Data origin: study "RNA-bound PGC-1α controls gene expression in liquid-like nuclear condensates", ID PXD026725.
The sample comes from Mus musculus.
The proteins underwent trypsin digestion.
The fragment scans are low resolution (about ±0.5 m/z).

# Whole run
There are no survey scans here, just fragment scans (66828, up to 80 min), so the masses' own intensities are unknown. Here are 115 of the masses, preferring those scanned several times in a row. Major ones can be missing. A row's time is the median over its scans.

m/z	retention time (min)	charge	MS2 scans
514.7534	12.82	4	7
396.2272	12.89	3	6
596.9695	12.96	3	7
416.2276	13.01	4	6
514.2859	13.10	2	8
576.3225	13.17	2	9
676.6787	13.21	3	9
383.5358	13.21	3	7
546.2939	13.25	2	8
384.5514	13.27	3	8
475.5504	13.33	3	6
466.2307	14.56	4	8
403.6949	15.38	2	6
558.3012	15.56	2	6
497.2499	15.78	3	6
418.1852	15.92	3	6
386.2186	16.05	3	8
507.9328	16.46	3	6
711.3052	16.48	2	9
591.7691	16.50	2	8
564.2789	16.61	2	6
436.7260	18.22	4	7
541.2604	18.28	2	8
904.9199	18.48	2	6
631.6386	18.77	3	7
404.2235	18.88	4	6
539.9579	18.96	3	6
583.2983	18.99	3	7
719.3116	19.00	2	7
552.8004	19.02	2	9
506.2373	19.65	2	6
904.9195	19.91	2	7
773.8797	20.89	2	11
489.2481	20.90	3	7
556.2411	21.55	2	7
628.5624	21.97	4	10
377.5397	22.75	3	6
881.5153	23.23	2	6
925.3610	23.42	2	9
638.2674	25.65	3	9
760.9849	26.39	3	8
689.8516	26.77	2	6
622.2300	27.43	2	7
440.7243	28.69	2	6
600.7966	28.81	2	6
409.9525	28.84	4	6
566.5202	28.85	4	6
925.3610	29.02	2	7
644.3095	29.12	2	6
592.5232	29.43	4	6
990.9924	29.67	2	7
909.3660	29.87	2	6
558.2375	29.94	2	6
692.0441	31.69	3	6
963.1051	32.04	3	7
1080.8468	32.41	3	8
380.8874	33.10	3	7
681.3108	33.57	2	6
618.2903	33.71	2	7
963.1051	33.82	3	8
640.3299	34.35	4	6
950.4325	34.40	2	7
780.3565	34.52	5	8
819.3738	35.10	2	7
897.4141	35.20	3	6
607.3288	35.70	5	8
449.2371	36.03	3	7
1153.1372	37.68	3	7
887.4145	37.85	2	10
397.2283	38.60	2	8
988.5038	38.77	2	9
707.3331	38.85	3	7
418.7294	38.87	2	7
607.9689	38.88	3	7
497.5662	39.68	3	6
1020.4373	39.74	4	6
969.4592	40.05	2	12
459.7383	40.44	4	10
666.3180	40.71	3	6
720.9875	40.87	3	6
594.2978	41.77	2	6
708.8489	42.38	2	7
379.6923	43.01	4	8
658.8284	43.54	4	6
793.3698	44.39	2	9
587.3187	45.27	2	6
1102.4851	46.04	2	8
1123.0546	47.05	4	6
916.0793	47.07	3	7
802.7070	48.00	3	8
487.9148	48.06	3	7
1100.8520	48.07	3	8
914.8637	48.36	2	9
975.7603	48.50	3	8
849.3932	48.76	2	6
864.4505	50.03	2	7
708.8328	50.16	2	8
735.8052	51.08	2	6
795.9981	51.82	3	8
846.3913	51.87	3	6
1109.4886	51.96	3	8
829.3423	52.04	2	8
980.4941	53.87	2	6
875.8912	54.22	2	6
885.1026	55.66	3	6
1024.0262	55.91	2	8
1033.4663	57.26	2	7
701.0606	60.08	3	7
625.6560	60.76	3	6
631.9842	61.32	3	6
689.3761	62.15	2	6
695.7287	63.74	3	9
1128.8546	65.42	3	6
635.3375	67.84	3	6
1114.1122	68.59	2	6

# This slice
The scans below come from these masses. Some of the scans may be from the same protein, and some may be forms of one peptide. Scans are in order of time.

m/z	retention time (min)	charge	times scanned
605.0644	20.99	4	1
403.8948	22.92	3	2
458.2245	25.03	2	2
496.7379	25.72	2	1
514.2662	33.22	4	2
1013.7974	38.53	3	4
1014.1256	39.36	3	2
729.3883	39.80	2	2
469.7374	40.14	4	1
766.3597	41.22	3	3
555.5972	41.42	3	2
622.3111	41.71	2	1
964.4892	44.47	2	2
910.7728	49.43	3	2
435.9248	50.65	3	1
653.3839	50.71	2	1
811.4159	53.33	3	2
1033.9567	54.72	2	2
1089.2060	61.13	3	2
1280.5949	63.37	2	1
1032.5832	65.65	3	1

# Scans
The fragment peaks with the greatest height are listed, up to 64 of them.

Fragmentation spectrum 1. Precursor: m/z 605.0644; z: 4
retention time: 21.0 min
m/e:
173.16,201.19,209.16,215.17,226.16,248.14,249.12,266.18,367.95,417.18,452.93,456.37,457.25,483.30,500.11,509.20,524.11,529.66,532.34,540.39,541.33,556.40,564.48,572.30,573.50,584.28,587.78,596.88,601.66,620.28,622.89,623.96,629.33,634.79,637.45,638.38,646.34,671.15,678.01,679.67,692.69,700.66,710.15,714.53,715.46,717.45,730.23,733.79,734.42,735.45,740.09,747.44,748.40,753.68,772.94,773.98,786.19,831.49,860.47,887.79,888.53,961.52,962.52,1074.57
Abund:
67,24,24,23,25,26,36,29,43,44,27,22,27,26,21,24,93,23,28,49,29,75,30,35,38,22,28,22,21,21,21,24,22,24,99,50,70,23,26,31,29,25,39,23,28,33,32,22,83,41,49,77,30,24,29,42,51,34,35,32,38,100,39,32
Peak annotations: no assignments
Candidate sequences: none found

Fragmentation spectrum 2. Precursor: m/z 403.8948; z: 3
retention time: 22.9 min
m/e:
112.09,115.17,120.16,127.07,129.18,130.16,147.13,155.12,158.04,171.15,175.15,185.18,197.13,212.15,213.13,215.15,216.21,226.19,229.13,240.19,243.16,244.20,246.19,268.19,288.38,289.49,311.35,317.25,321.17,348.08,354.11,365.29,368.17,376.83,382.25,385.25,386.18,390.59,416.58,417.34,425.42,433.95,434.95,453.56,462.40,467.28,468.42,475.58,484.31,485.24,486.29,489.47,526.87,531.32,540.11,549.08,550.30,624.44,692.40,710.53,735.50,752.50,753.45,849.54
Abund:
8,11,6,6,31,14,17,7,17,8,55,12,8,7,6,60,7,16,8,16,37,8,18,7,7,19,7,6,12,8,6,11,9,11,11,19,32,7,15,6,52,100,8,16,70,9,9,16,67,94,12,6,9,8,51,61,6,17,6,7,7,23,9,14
Peak annotations: 175.15 (y1+); 246.19 (y2+); 317.25 (y3+); 485.24 (y5+); 321.17 (y6++); 385.25 (y7++); 433.95 (y8++); 484.31 (y9++); 549.08 (y10++); 158.04 (y1-NH3+); 229.13 (y2-NH3+); 215.15 (a2+); 243.16 (b2+ or y5++); 486.29 (y5+ isotope)
Candidate sequences:
#1 LETPQRPAAAR (prob. 0.99)
Source protein: Latent-transforming growth factor beta-binding protein 2 (Ltbp2, O08999)

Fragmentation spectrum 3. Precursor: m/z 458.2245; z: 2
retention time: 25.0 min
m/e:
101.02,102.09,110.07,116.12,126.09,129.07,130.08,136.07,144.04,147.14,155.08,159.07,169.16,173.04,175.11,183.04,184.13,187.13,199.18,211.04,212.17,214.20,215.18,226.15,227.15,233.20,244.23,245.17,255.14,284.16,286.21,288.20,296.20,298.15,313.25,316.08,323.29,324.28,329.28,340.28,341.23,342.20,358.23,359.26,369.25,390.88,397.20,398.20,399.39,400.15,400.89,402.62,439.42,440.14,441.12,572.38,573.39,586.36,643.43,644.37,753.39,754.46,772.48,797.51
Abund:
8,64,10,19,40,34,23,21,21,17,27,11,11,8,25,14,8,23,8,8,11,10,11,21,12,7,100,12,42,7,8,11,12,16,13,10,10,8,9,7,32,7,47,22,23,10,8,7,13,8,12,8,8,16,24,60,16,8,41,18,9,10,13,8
Peak annotations: 147.14 (y1+); 244.23 (y2+); 358.23 (y3+); 572.38 (y5+); 643.43 (y6+); 772.48 (y7+); 144.04 (b1+); 129.07 (y1-H2O+); 226.15 (y2-H2O+); 340.28 (y3-H2O+); 341.23 (y3-NH3+); 754.46 (y7-H2O+); 255.14 (b2-H2O+); 441.12 (b4-H2O+); 116.12 (a1+); 573.39 (y5+ isotope); 644.37 (y6+ isotope)
Candidate sequences:
#1 [Acetyl]-TEADVNPK (prob. 0.95)
Source protein: NHP2-like protein 1 (Snu13, Q9D0T1)

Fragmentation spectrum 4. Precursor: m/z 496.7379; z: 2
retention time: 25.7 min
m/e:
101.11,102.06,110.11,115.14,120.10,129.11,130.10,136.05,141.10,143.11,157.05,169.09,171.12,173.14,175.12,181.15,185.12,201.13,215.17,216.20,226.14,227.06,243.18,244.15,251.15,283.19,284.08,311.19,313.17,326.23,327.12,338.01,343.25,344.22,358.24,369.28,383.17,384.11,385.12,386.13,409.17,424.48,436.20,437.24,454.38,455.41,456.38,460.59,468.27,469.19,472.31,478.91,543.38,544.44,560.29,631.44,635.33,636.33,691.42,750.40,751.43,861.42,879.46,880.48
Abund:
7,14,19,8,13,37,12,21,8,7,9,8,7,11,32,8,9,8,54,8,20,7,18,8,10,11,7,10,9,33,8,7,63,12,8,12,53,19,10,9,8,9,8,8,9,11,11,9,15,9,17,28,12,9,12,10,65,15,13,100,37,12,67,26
Peak annotations: 175.12 (y1+); 343.25 (y3+); 472.31 (y4+); 635.33 (y5+); 750.40 (y6+); 879.46 (y7+); 243.18 (b2+); 358.24 (b3+); 157.05 (y1-H2O+); 326.23 (y3-NH3+); 861.42 (y7-H2O+); 215.17 (a2+); 136.05 (imm(Y)); 636.33 (y5+ isotope); 751.43 (y6+ isotope); 880.48 (y7+ isotope)
Candidate sequences:
#1 IEDYEPAR (prob. 0.99)
Source protein: Cell surface hyaluronidase (Cemip2, Q5FWI3)

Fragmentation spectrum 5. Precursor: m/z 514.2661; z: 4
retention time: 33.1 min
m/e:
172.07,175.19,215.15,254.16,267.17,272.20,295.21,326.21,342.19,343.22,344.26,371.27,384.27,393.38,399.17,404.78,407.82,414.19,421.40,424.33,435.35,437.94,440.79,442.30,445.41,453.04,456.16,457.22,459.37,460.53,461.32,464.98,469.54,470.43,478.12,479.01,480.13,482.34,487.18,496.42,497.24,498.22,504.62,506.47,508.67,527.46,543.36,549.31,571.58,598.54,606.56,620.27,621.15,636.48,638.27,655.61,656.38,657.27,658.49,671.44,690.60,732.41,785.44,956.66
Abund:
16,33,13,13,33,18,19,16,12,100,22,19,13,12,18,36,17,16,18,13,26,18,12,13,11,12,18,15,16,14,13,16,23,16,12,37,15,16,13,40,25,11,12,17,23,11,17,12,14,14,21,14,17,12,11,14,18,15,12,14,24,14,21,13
Peak annotations: 175.19 (y1+); 343.22 (y3+); 456.16 (y4+); 543.36 (y5+); 254.16 (b2+); 732.41 (b7+); 435.35 (b8++); 479.01 (b9++); 527.46 (b10++); 620.27 (b11++); 326.21 (y3-NH3+); 690.60 (y13++ or b13-H2O++)
Candidate sequences:
#1 RPHGNLGHSPWASNSIPAR (prob. 0.99)
Source protein: Latent-transforming growth factor beta-binding protein 2 (Ltbp2, O08999)

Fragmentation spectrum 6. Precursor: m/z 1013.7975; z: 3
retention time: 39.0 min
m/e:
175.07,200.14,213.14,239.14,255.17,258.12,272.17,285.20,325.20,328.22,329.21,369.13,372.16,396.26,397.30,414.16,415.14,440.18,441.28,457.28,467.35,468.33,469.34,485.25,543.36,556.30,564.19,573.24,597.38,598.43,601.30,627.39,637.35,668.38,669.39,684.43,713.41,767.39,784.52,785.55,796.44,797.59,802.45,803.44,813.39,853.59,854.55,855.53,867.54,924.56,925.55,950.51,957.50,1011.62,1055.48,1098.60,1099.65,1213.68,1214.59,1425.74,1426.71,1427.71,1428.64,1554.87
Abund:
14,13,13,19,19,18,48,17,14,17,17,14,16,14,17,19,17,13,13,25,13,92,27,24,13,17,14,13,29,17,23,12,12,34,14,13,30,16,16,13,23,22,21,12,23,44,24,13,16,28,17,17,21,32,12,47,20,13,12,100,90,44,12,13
Peak annotations: 175.07 (y1+); 272.17 (y2+); 468.33 (y4+); 597.38 (y5+); 668.38 (y6+); 796.44 (y7+); 853.59 (y8+); 924.56 (y9+); 1011.62 (y10+); 1098.60 (y11+); 1213.68 (y12+); 1425.74 (y14+); 713.41 (y14++); 1554.87 (y15+); 372.16 (b4+); 485.25 (b5+); 802.45 (b8+); 255.17 (y2-NH3+); 467.35 (b5-H2O+); 1055.48 (b11-H2O+); 457.28 (a5+); 469.34 (y4+ isotope); 669.39 (y6+ isotope); 803.44 (b8+ isotope); 854.55 (y8+ isotope); 925.55 (y9+ isotope); 1099.65 (y11+ isotope); 1214.59 (y12+ isotope); 1426.71 (y14+ isotope)
Candidate sequences:
#1 AENGLSTEPSSAAAAQEPDDSSAGQAEPVPR (prob. 0.99)
Source protein: UPF0688 protein C1orf174 homolog (Q80WR5)

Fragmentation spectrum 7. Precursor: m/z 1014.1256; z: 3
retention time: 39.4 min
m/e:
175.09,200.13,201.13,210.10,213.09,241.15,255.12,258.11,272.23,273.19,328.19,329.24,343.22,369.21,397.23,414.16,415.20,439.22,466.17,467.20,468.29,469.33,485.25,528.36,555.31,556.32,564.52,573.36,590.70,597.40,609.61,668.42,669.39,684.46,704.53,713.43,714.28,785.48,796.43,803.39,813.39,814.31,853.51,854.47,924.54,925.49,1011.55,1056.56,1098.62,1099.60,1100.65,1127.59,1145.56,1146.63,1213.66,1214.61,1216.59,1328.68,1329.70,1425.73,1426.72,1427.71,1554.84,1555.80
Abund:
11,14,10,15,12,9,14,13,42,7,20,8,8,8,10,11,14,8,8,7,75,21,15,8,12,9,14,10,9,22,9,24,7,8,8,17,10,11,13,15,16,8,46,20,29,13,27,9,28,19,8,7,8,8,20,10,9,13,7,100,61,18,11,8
Peak annotations: 175.09 (y1+); 272.23 (y2+); 468.29 (y4+); 597.40 (y5+); 668.42 (y6+); 796.43 (y7+); 853.51 (y8+); 924.54 (y9+); 1011.55 (y10+); 1098.62 (y11+); 1213.66 (y12+); 1328.68 (y13+); 1425.73 (y14+); 713.43 (y14++); 1554.84 (y15+); 573.36 (b6+); 803.39 (b8+); 1145.56 (b12+); 1216.59 (b13+); 255.12 (y2-NH3+); 555.31 (b6-H2O+); 785.48 (b8-H2O+); 1056.56 (b11-H2O+); 1127.59 (b12-H2O+); 469.33 (y4+ isotope); 669.39 (y6+ isotope); 854.47 (y8+ isotope); 925.49 (y9+ isotope); 1099.60 (y11+ isotope); 1214.61 (y12+ isotope); 1329.70 (y13+ isotope); 1426.72 (y14+ isotope); 1555.80 (y15+ isotope)
Candidate sequences:
#1 AEN[Deamidated]GLSTEPSSAAAAQEPDDSSAGQAEPVPR (prob. 0.40)
Source protein: UPF0688 protein C1orf174 homolog (Q80WR5), if the peptide is right

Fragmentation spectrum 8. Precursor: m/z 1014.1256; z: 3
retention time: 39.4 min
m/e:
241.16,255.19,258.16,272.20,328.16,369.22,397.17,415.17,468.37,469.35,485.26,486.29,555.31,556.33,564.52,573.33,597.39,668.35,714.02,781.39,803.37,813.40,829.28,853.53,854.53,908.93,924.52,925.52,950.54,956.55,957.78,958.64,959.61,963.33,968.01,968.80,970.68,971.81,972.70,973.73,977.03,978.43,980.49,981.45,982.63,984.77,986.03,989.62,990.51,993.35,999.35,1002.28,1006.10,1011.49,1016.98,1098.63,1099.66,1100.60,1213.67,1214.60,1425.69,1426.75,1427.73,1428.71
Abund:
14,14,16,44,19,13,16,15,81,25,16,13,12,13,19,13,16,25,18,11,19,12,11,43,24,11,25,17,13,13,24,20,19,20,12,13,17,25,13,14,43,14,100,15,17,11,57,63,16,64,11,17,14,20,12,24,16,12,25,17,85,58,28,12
Against scan 6, this peptide measures about 0.98 Da heavier. Shared peaks include scan 6's y4+, y5+, y6+, y8+, y9+, y10+, y11+ and y14+.
Peak annotations: 272.20 (y2+); 468.37 (y4+); 597.39 (y5+); 668.35 (y6+); 853.53 (y8+); 924.52 (y9+); 1011.49 (y10+); 1098.63 (y11+); 1425.69 (y14+); 573.33 (b6+); 803.37 (b8+); 971.81 (b20++); 255.19 (y2-NH3+); 555.31 (b6-H2O+); 1213.67 (y12+ or b26-H2O++); 469.35 (y4+ isotope); 854.53 (y8+ isotope); 925.52 (y9+ isotope); 1099.66 (y11+ isotope); 1426.75 (y14+ isotope)
Candidate sequences:
#1 AEN[Deamidated]GLSTEPSSAAAAQEPDDSSAGQAEPVPR (prob. 0.80)
Source protein: UPF0688 protein C1orf174 homolog (Q80WR5), if the peptide is right

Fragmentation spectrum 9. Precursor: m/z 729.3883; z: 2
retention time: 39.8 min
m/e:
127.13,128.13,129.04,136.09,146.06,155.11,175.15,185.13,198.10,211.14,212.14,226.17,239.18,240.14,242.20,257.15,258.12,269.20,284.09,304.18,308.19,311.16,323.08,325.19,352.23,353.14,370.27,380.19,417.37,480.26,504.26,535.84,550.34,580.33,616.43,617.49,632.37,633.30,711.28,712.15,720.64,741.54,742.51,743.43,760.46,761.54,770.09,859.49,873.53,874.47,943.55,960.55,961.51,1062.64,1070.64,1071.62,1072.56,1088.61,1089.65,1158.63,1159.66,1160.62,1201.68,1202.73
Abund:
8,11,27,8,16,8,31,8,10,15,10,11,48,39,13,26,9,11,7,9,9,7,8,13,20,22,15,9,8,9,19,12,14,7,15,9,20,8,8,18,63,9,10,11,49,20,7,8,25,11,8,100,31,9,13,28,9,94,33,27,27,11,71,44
Peak annotations: 175.15 (y1+); 304.18 (y2+); 417.37 (y3+); 504.26 (y4+); 632.37 (y5+); 760.46 (y6+); 873.53 (y7+); 960.55 (y8+); 1088.61 (y9+); 1201.68 (y10+); 257.15 (b2+); 370.27 (b3+); 743.43 (y6-NH3+); 943.55 (y8-NH3+); 1070.64 (y9-H2O+); 1071.62 (y9-NH3+); 239.18 (b2-H2O+); 352.23 (b3-H2O+); 353.14 (b3-NH3+); 480.26 (b4-H2O+); 720.64 (precursor-H2O++); 633.30 (y5+ isotope); 761.54 (y6+ isotope); 874.47 (y7+ isotope); 961.51 (y8+ isotope); 1072.56 (y9-NH3+ isotope); 1089.65 (y9+ isotope); 1202.73 (y10+ isotope)
Candidate sequences:
#1 QQIQSIQQSIER (prob. 0.99)
Source protein: NHP2-like protein 1 (Snu13, Q9D0T1)

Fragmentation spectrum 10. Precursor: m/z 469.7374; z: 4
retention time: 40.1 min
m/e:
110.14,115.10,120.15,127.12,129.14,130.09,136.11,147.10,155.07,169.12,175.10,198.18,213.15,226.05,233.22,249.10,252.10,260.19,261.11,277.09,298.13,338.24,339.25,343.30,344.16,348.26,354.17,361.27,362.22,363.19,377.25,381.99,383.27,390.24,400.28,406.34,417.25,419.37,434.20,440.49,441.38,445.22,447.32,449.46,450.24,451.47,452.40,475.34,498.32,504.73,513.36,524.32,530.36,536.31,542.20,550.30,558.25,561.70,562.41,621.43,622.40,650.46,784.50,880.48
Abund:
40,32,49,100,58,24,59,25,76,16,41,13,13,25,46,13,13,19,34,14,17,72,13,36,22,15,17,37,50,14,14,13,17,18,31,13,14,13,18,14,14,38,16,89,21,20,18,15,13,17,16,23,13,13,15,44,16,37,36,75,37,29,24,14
Peak annotations: 175.10 (y1+); 400.28 (y4+); 449.46 (y8++); 513.36 (y9++); 561.70 (y10++); 445.22 (b3+); 558.25 (b4+); 383.27 (y4-NH3+); 417.25 (a3+); 440.49 (y12+++ or y8-H2O++); 110.14 (imm(H)); 120.15 (imm(F))
Candidate sequences:
#1 FC[Carbamidomethyl]HLPVPQPDREPAGR (prob. 0.99)
Source protein: Latent-transforming growth factor beta-binding protein 2 (Ltbp2, O08999)

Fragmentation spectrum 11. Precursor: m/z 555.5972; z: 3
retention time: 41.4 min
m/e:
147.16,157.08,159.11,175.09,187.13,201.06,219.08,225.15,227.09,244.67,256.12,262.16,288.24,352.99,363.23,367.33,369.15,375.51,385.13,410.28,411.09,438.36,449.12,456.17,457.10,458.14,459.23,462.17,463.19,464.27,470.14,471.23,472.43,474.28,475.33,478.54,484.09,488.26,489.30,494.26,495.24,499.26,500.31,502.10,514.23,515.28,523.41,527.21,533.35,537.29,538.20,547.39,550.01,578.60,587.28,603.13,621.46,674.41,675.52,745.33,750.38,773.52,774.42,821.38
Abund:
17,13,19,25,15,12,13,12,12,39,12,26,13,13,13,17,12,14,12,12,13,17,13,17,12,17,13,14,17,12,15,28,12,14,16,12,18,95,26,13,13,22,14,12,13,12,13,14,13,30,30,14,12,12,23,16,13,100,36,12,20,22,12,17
Peak annotations: 175.09 (y1+); 262.16 (y2+); 488.26 (y4+); 244.67 (y4++); 587.28 (y5+); 674.41 (y6+); 773.52 (y7+); 219.08 (b2+); 463.19 (b4+); 821.38 (b8+); 157.08 (y1-H2O+); 471.23 (y4-NH3+); 201.06 (b2-H2O+); 750.38 (b7+ or y15-H2O++); 472.43 (y4-NH3+ isotope); 489.30 (y4+ isotope); 675.52 (y6+ isotope); 774.42 (y7+ isotope)
Candidate sequences:
#1 FAEDSAEAAVSVPESR (prob. 0.99)
Source protein: UPF0688 protein C1orf174 homolog (Q80WR5)

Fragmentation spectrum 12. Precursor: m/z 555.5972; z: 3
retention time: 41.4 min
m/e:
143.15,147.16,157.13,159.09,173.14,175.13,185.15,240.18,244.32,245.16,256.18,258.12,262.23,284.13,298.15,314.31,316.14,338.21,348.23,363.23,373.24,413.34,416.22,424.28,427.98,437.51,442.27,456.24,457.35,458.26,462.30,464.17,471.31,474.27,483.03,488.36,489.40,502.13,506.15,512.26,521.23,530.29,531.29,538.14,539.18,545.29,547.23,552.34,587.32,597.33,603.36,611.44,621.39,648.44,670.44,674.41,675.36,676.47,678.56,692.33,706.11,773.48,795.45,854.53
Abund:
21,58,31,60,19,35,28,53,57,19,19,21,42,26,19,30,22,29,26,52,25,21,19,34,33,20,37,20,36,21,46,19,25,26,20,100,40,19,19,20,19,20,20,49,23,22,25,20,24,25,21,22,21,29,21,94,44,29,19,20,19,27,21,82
The same precursor as scan 11 and at about the same time. The peaks in common include that scan's y1+, y2+, y4+, y5+, y6+ and y7+.
Peak annotations: 175.13 (y1+); 262.23 (y2+); 488.36 (y4+); 587.32 (y5+); 674.41 (y6+); 773.48 (y7+); 348.23 (b3+); 621.39 (b6+); 157.13 (y1-H2O+); 373.24 (y3-H2O+); 471.31 (y4-NH3+); 489.40 (y4+ isotope); 675.36 (y6+ isotope)
Candidate sequences:
#1 FAEDSAEAAVSVPESR (prob. 0.99)
Source protein: UPF0688 protein C1orf174 homolog (Q80WR5)

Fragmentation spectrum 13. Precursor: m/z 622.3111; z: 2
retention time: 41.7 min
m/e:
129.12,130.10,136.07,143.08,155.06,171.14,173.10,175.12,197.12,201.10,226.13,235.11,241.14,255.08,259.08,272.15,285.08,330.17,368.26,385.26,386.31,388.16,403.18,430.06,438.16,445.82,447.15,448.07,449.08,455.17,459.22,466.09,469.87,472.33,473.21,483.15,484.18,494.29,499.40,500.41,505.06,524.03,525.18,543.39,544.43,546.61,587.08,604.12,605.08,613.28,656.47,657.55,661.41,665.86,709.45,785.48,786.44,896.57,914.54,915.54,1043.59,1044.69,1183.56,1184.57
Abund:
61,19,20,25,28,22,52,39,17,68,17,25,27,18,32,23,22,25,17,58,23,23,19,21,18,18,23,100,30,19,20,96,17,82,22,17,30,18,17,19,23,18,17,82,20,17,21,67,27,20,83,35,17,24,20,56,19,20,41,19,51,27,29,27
Peak annotations: 175.12 (y1+); 385.26 (y3+); 472.33 (y4+); 543.39 (y5+); 656.47 (y6+); 785.48 (y7+); 914.54 (y8+); 1043.59 (y9+); 587.08 (y10++); 201.10 (b2+); 330.17 (b3+); 459.22 (b4+); 368.26 (y3-NH3+); 173.10 (a2+); 613.28 (precursor-H2O++); 473.21 (y4+ isotope); 544.43 (y5+ isotope); 657.55 (y6+ isotope); 786.44 (y7+ isotope); 915.54 (y8+ isotope); 1044.69 (y9+ isotope)
Candidate sequences:
#1 AEEEELASPLR (prob. 0.99)
Source protein: Latent-transforming growth factor beta-binding protein 2 (Ltbp2, O08999)

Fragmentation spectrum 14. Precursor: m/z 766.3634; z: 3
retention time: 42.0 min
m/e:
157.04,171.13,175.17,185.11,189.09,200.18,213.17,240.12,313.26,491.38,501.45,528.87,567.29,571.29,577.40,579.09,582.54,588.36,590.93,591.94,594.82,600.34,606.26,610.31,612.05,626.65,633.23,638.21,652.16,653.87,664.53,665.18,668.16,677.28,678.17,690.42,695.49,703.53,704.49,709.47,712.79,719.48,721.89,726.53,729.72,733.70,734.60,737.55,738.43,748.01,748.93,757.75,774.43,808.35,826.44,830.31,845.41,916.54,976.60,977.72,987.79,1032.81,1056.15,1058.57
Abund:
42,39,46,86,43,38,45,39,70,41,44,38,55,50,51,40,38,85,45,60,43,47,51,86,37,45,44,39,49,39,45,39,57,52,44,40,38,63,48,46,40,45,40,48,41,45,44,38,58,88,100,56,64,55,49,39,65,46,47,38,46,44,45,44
Peak annotations: 175.17 (y1+); 501.45 (y5+); 588.36 (y6+); 703.53 (y7+); 774.43 (y8+); 845.41 (y9+); 916.54 (y10+); 1058.57 (y12+); 690.42 (b7+); 189.09 (a2+)
Candidate sequences:
#1 SEQSNGSVLHEAAAAAADSPAGTR (prob. 0.90)
Source protein: Junctophilin-1 (Jph1, Q9ET80)

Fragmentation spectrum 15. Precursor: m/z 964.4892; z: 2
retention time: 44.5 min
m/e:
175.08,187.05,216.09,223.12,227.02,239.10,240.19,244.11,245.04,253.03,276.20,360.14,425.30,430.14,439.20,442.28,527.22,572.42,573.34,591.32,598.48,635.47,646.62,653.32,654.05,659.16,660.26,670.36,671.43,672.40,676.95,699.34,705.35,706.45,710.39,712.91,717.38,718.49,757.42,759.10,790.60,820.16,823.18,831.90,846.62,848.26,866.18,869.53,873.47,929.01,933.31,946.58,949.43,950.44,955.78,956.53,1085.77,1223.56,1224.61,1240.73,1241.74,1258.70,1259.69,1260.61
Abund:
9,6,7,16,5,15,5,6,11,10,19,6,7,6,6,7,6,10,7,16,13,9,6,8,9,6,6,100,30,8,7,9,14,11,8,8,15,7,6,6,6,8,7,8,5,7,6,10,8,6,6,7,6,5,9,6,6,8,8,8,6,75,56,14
Peak annotations: 175.08 (y1+); 276.20 (y2+); 591.32 (y5+); 705.35 (y6+); 949.43 (y8+); 1258.70 (y11+); 442.28 (b4+); 670.36 (b6+); 1223.56 (b11+); 572.42 (y10-H2O++); 1240.73 (y11-H2O+); 239.10 (b2-NH3+); 425.30 (b4-NH3+); 653.32 (b6-NH3+); 955.78 (precursor-H2O++); 671.43 (b6+ isotope); 1224.61 (b11+ isotope); 1241.74 (y11-H2O+ isotope); 1259.69 (y11+ isotope)
Candidate sequences:
#1 VRGELDPVLEDNSVETR (prob. 0.99)
Source protein: Latent-transforming growth factor beta-binding protein 2 (Ltbp2, O08999)

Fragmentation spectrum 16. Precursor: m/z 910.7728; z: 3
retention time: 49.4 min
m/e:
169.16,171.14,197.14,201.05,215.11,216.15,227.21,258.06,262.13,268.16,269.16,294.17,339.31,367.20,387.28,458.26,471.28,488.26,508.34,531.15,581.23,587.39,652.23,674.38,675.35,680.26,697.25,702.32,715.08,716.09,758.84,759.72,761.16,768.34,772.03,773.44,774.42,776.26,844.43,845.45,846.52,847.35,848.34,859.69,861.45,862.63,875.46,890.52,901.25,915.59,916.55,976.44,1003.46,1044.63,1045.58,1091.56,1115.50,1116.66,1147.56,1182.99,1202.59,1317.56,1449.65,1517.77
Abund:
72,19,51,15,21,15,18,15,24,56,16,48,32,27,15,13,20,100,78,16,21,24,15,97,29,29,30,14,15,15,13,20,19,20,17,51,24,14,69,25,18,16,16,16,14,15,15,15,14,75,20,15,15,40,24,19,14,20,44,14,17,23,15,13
Against scan 11, the neutral mass is about 1065.53 Da heavier. The peaks in common include scan 11's y2+, y4+, y5+, y6+ and y7+.
Peak annotations: 262.13 (y2+); 488.26 (y4+); 587.39 (y5+); 294.17 (y5++); 674.38 (y6+); 773.44 (y7+); 387.28 (y7++); 844.43 (y8+); 915.59 (y9+); 458.26 (y9++); 1044.63 (y10+); 1115.50 (y11+); 1202.59 (y12+); 1317.56 (y13+); 1517.77 (y15+); 1182.99 (y22++); 171.14 (b2+); 268.16 (b3+); 367.20 (b4+); 471.28 (y4-NH3+); 675.35 (y6+ isotope); 774.42 (y7+ isotope); 845.45 (y8+ isotope); 916.55 (y9+ isotope); 1045.58 (y10+ isotope)
Candidate sequences:
#1 VAPVAPC[Carbamidomethyl]ENKFAEDSAEAAVSVPESR (prob. 0.99)
Source protein: UPF0688 protein C1orf174 homolog (Q80WR5)

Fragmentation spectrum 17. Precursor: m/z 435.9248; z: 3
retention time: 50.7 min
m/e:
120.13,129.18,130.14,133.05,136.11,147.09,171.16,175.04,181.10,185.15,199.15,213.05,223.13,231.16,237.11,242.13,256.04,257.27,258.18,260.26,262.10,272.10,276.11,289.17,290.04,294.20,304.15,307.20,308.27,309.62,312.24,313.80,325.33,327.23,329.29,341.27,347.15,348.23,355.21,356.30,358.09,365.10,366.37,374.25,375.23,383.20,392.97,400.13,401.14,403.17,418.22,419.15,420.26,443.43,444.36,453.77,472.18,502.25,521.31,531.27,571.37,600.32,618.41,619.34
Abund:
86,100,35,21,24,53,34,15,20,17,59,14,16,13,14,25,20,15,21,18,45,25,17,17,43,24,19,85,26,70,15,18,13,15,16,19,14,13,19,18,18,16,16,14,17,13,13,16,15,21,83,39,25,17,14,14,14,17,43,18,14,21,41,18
Peak annotations: 147.09 (y1+); 307.20 (y2+); 420.26 (y3+); 521.31 (y4+); 618.41 (y5+); 309.62 (y5++); 242.13 (b2+); 341.27 (b3+); 171.16 (b3++); 294.20 (b5++); 129.18 (y1-H2O+); 289.17 (y2-H2O+); 120.13 (imm(F)); 619.34 (y5+ isotope)
Candidate sequences:
#1 IKVVFTPTIC[Carbamidomethyl]K (prob. 0.99)
Source protein: Latent-transforming growth factor beta-binding protein 2 (Ltbp2, O08999)

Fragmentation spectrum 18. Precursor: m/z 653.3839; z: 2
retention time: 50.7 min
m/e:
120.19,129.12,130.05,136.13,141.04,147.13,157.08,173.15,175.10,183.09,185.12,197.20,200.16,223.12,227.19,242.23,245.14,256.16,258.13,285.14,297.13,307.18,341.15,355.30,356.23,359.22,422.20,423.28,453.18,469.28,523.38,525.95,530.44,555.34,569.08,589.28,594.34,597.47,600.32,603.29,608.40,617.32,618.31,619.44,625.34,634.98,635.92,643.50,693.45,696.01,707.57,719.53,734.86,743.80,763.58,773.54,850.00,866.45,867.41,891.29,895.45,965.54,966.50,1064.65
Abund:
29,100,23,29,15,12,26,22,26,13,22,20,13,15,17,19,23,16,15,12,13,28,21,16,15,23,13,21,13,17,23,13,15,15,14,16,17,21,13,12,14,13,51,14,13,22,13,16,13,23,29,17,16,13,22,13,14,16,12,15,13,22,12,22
The same neutral mass as scan 17, at another charge and at about the same time. The peaks in common include scan 17's b2+, b3+, y1+, y2+ and y5+.
Peak annotations: 147.13 (y1+); 307.18 (y2+); 618.31 (y5+); 719.53 (y6+); 866.45 (y7+); 965.54 (y8+); 1064.65 (y9+); 242.23 (b2+); 341.15 (b3+); 129.12 (y1-H2O+); 600.32 (y5-H2O+); 423.28 (b4-NH3+); 120.19 (imm(F)); 619.44 (y5+ isotope); 966.50 (y8+ isotope)
Candidate sequences:
#1 IKVVFTPTIC[Carbamidomethyl]K (prob. 0.99)
Source protein: Latent-transforming growth factor beta-binding protein 2 (Ltbp2, O08999)

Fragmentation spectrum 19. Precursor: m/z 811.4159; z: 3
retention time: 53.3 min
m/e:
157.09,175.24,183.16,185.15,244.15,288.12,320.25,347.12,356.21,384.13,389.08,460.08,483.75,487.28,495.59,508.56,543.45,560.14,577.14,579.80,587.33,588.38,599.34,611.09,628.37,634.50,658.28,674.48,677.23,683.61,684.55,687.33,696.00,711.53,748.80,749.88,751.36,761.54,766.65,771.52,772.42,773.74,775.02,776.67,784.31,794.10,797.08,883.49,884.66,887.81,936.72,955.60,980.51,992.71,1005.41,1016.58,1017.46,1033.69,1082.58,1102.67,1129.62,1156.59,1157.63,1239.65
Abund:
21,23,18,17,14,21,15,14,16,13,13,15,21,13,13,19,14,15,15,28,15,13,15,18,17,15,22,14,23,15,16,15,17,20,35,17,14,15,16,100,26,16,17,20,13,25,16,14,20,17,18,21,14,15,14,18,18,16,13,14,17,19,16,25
Peak annotations: 175.24 (y1+); 288.12 (y2+); 587.33 (y5+); 674.48 (y6+); 771.52 (y7+); 884.66 (y8+); 955.60 (y9+); 1156.59 (y11+); 320.25 (b2+); 1016.58 (b10+); 775.02 (b15++); 628.37 (b6-H2O+); 1129.62 (b11+ or b22++); 772.42 (y7+ isotope); 1157.63 (y11+ isotope)
Candidate sequences:
#1 RYPATGANGQLM[Oxidation]SNALPSGLELR (prob. 0.99)
Source protein: Latent-transforming growth factor beta-binding protein 2 (Ltbp2, O08999)

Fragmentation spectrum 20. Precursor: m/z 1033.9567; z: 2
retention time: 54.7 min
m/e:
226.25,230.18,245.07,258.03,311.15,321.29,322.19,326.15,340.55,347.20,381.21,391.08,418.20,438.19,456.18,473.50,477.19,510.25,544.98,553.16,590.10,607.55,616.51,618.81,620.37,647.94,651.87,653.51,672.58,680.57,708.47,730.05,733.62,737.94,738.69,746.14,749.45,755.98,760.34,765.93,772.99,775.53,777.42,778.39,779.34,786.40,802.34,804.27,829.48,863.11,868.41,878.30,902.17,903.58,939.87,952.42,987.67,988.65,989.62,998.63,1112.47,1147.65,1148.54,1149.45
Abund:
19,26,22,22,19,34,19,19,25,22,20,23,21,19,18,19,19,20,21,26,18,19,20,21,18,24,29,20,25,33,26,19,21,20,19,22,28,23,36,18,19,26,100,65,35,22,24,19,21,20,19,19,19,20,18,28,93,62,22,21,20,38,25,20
Peak annotations: 680.57 (y6+); 777.42 (y7+); 987.67 (y9+); 1147.65 (y10+); 998.63 (y17++); 258.03 (b2+); 230.18 (a2+); 778.39 (y7+ isotope); 988.65 (y9+ isotope); 1148.54 (y10+ isotope)
Candidate sequences:
#1 AWGSTC[Carbamidomethyl]EQC[Carbamidomethyl]PLPGTEAFR (prob. 0.90)
Source protein: Latent-transforming growth factor beta-binding protein 2 (Ltbp2, O08999)

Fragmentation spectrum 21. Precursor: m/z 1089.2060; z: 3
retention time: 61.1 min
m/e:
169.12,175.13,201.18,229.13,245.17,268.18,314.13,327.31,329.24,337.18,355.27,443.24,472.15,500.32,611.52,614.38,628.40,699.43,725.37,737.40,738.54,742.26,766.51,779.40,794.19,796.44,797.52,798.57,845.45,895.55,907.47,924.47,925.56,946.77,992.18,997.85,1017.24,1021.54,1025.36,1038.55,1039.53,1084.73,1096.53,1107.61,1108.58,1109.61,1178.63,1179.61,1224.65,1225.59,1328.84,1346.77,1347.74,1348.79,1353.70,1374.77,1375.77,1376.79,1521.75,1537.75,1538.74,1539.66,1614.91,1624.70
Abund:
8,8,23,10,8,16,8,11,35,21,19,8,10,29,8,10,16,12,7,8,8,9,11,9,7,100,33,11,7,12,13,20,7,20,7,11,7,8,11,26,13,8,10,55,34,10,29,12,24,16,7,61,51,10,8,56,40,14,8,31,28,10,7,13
Peak annotations: 175.13 (y1+); 329.24 (y3+); 443.24 (y4+); 500.32 (y5+); 628.40 (y6+); 699.43 (y7+); 796.44 (y8+); 924.47 (y9+); 1038.55 (y10+); 1224.65 (y11+); 1353.70 (y12+); 1537.75 (y14+); 1624.70 (y15+); 946.77 (y18++); 1328.84 (y25++); 766.51 (b6+); 895.55 (b7+); 1107.61 (b9+); 1178.63 (b10+); 1374.77 (b12+); 779.40 (y8-NH3+); 907.47 (y9-NH3+); 245.17 (b2-H2O+); 738.54 (a6+); 1346.77 (a12+); 797.52 (y8+ isotope); 925.56 (y9+ isotope); 1039.53 (y10+ isotope); 1108.58 (b9+ isotope); 1179.61 (b10+ isotope); 1225.59 (y11+ isotope); 1375.77 (b12+ isotope); 1538.74 (y14+ isotope)
Candidate sequences:
#1 VYSLFREPDAPVPGLSPSEWNQPAQGNPGR (prob. 0.99)
Source protein: a variant or close relative of Latent-transforming growth factor beta-binding protein 2 (Ltbp2, O08999)

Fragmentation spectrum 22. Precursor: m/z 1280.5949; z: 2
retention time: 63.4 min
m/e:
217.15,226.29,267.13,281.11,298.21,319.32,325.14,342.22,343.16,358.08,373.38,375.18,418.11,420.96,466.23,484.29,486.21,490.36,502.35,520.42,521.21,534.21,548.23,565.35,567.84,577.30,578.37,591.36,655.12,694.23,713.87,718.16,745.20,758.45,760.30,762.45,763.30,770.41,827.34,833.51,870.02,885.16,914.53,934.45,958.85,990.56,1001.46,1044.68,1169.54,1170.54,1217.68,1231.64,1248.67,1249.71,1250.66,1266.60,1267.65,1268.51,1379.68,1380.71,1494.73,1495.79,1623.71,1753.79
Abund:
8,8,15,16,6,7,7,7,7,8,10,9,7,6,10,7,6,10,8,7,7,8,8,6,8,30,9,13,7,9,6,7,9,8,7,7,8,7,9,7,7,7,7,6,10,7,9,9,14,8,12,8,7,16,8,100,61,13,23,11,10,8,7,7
Peak annotations: 577.30 (y5+); 827.34 (y7+); 914.53 (y8+); 1001.46 (y9+); 1169.54 (y11+); 1266.60 (y12+); 1379.68 (y13+); 1494.73 (y14+); 1753.79 (y16+); 466.23 (b4+); 565.35 (b5+); 694.23 (b6+); 375.18 (y3-H2O+); 1248.67 (y12-H2O+); 548.23 (b5-NH3+); 267.13 (a2+); 578.37 (y5+ isotope); 1170.54 (y11+ isotope); 1267.65 (y12+ isotope); 1380.71 (y13+ isotope); 1495.79 (y14+ isotope)
Candidate sequences:
#1 FFGNVELMQDLPPASSSYPSMSR (prob. 0.99)
Source protein: UPF0688 protein C1orf174 homolog (Q80WR5)

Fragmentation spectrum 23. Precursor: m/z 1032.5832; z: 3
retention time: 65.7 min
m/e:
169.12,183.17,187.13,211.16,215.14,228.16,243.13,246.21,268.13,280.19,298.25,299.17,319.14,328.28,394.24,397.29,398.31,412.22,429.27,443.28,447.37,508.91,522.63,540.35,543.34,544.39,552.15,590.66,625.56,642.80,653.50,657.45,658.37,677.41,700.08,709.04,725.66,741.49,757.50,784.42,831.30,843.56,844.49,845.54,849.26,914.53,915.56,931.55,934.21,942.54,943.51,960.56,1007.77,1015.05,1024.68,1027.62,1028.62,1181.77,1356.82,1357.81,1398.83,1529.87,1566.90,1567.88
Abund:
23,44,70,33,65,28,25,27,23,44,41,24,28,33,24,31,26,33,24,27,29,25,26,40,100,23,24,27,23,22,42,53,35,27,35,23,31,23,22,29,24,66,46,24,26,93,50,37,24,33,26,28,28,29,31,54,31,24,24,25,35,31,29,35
Peak annotations: 246.21 (y2+); 543.34 (y5+); 657.45 (y6+); 843.56 (y8+); 914.53 (y9+); 1027.62 (y10+); 1356.82 (y13+); 1566.90 (y15+); 784.42 (y15++); 1015.05 (y19++); 215.14 (b2+); 328.28 (b3+); 709.04 (b13++); 1529.87 (b14+); 228.16 (y2-H2O+); 187.13 (a2+); 429.27 (y4-NH3+ or a4+); 544.39 (y5+ isotope); 844.49 (y8+ isotope); 915.56 (y9+ isotope); 1028.62 (y10+ isotope); 1357.81 (y13+ isotope)
Candidate sequences:
#1 TLLEGPLKQSTFTLPLSNQLASVNPSLVK (prob. 0.90)
Source protein: Latent-transforming growth factor beta-binding protein 2 (Ltbp2, O08999)

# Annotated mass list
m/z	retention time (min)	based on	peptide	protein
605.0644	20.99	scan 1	not assigned	-
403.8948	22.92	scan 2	LETPQRPAAAR	Ltbp2
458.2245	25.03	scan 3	[Acetyl]-TEADVNPK	Snu13
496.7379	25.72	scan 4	IEDYEPAR	Cemip2
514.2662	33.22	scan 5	RPHGNLGHSPWASNSIPAR	Ltbp2
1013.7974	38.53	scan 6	AENGLSTEPSSAAAAQEPDDSSAGQAEPVPR	UPF0688 protein C1orf174 homolog (Q80WR5)
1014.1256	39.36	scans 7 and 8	AEN[Deamidated]GLSTEPSSAAAAQEPDDSSAGQAEPVPR (uncertain)	UPF0688 protein C1orf174 homolog (Q80WR5), if the peptide is right
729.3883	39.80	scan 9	QQIQSIQQSIER	Snu13
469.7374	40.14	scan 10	FC[Carbamidomethyl]HLPVPQPDREPAGR	Ltbp2
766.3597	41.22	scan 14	SEQSNGSVLHEAAAAAADSPAGTR	Jph1
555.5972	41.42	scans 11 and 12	FAEDSAEAAVSVPESR	UPF0688 protein C1orf174 homolog (Q80WR5)
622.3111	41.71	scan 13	AEEEELASPLR	Ltbp2
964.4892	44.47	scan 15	VRGELDPVLEDNSVETR	Ltbp2
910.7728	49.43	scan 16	VAPVAPC[Carbamidomethyl]ENKFAEDSAEAAVSVPESR	UPF0688 protein C1orf174 homolog (Q80WR5)
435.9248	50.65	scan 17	IKVVFTPTIC[Carbamidomethyl]K	Ltbp2
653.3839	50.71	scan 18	IKVVFTPTIC[Carbamidomethyl]K	Ltbp2
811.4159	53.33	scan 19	RYPATGANGQLM[Oxidation]SNALPSGLELR	Ltbp2
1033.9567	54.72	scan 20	AWGSTC[Carbamidomethyl]EQC[Carbamidomethyl]PLPGTEAFR	Ltbp2
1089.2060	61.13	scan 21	VYSLFREPDAPVPGLSPSEWNQPAQGNPGR	a variant or close relative of Ltbp2
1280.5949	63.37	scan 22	FFGNVELMQDLPPASSSYPSMSR	UPF0688 protein C1orf174 homolog (Q80WR5)
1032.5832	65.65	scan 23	TLLEGPLKQSTFTLPLSNQLASVNPSLVK	Ltbp2

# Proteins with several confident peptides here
- Scans 2, 5, 10, 13, 15, 17, 18, 19, 20, 21 and 23: 10 peptides of Latent-transforming growth factor beta-binding protein 2 (Ltbp2, O08999) or of its close relatives.
- Scans 3 and 9: 2 peptides of NHP2-like protein 1 (Snu13, Q9D0T1). These scans cover residues 2-9 and 114-125 of its 128 residues.
- Scans 6, 11, 12, 16 and 22: 4 peptides of UPF0688 protein C1orf174 homolog (Q80WR5). These scans cover residues 86-111, 129-159 and 189-211 of its 230 residues. Scans 7 and 8 may belong here too.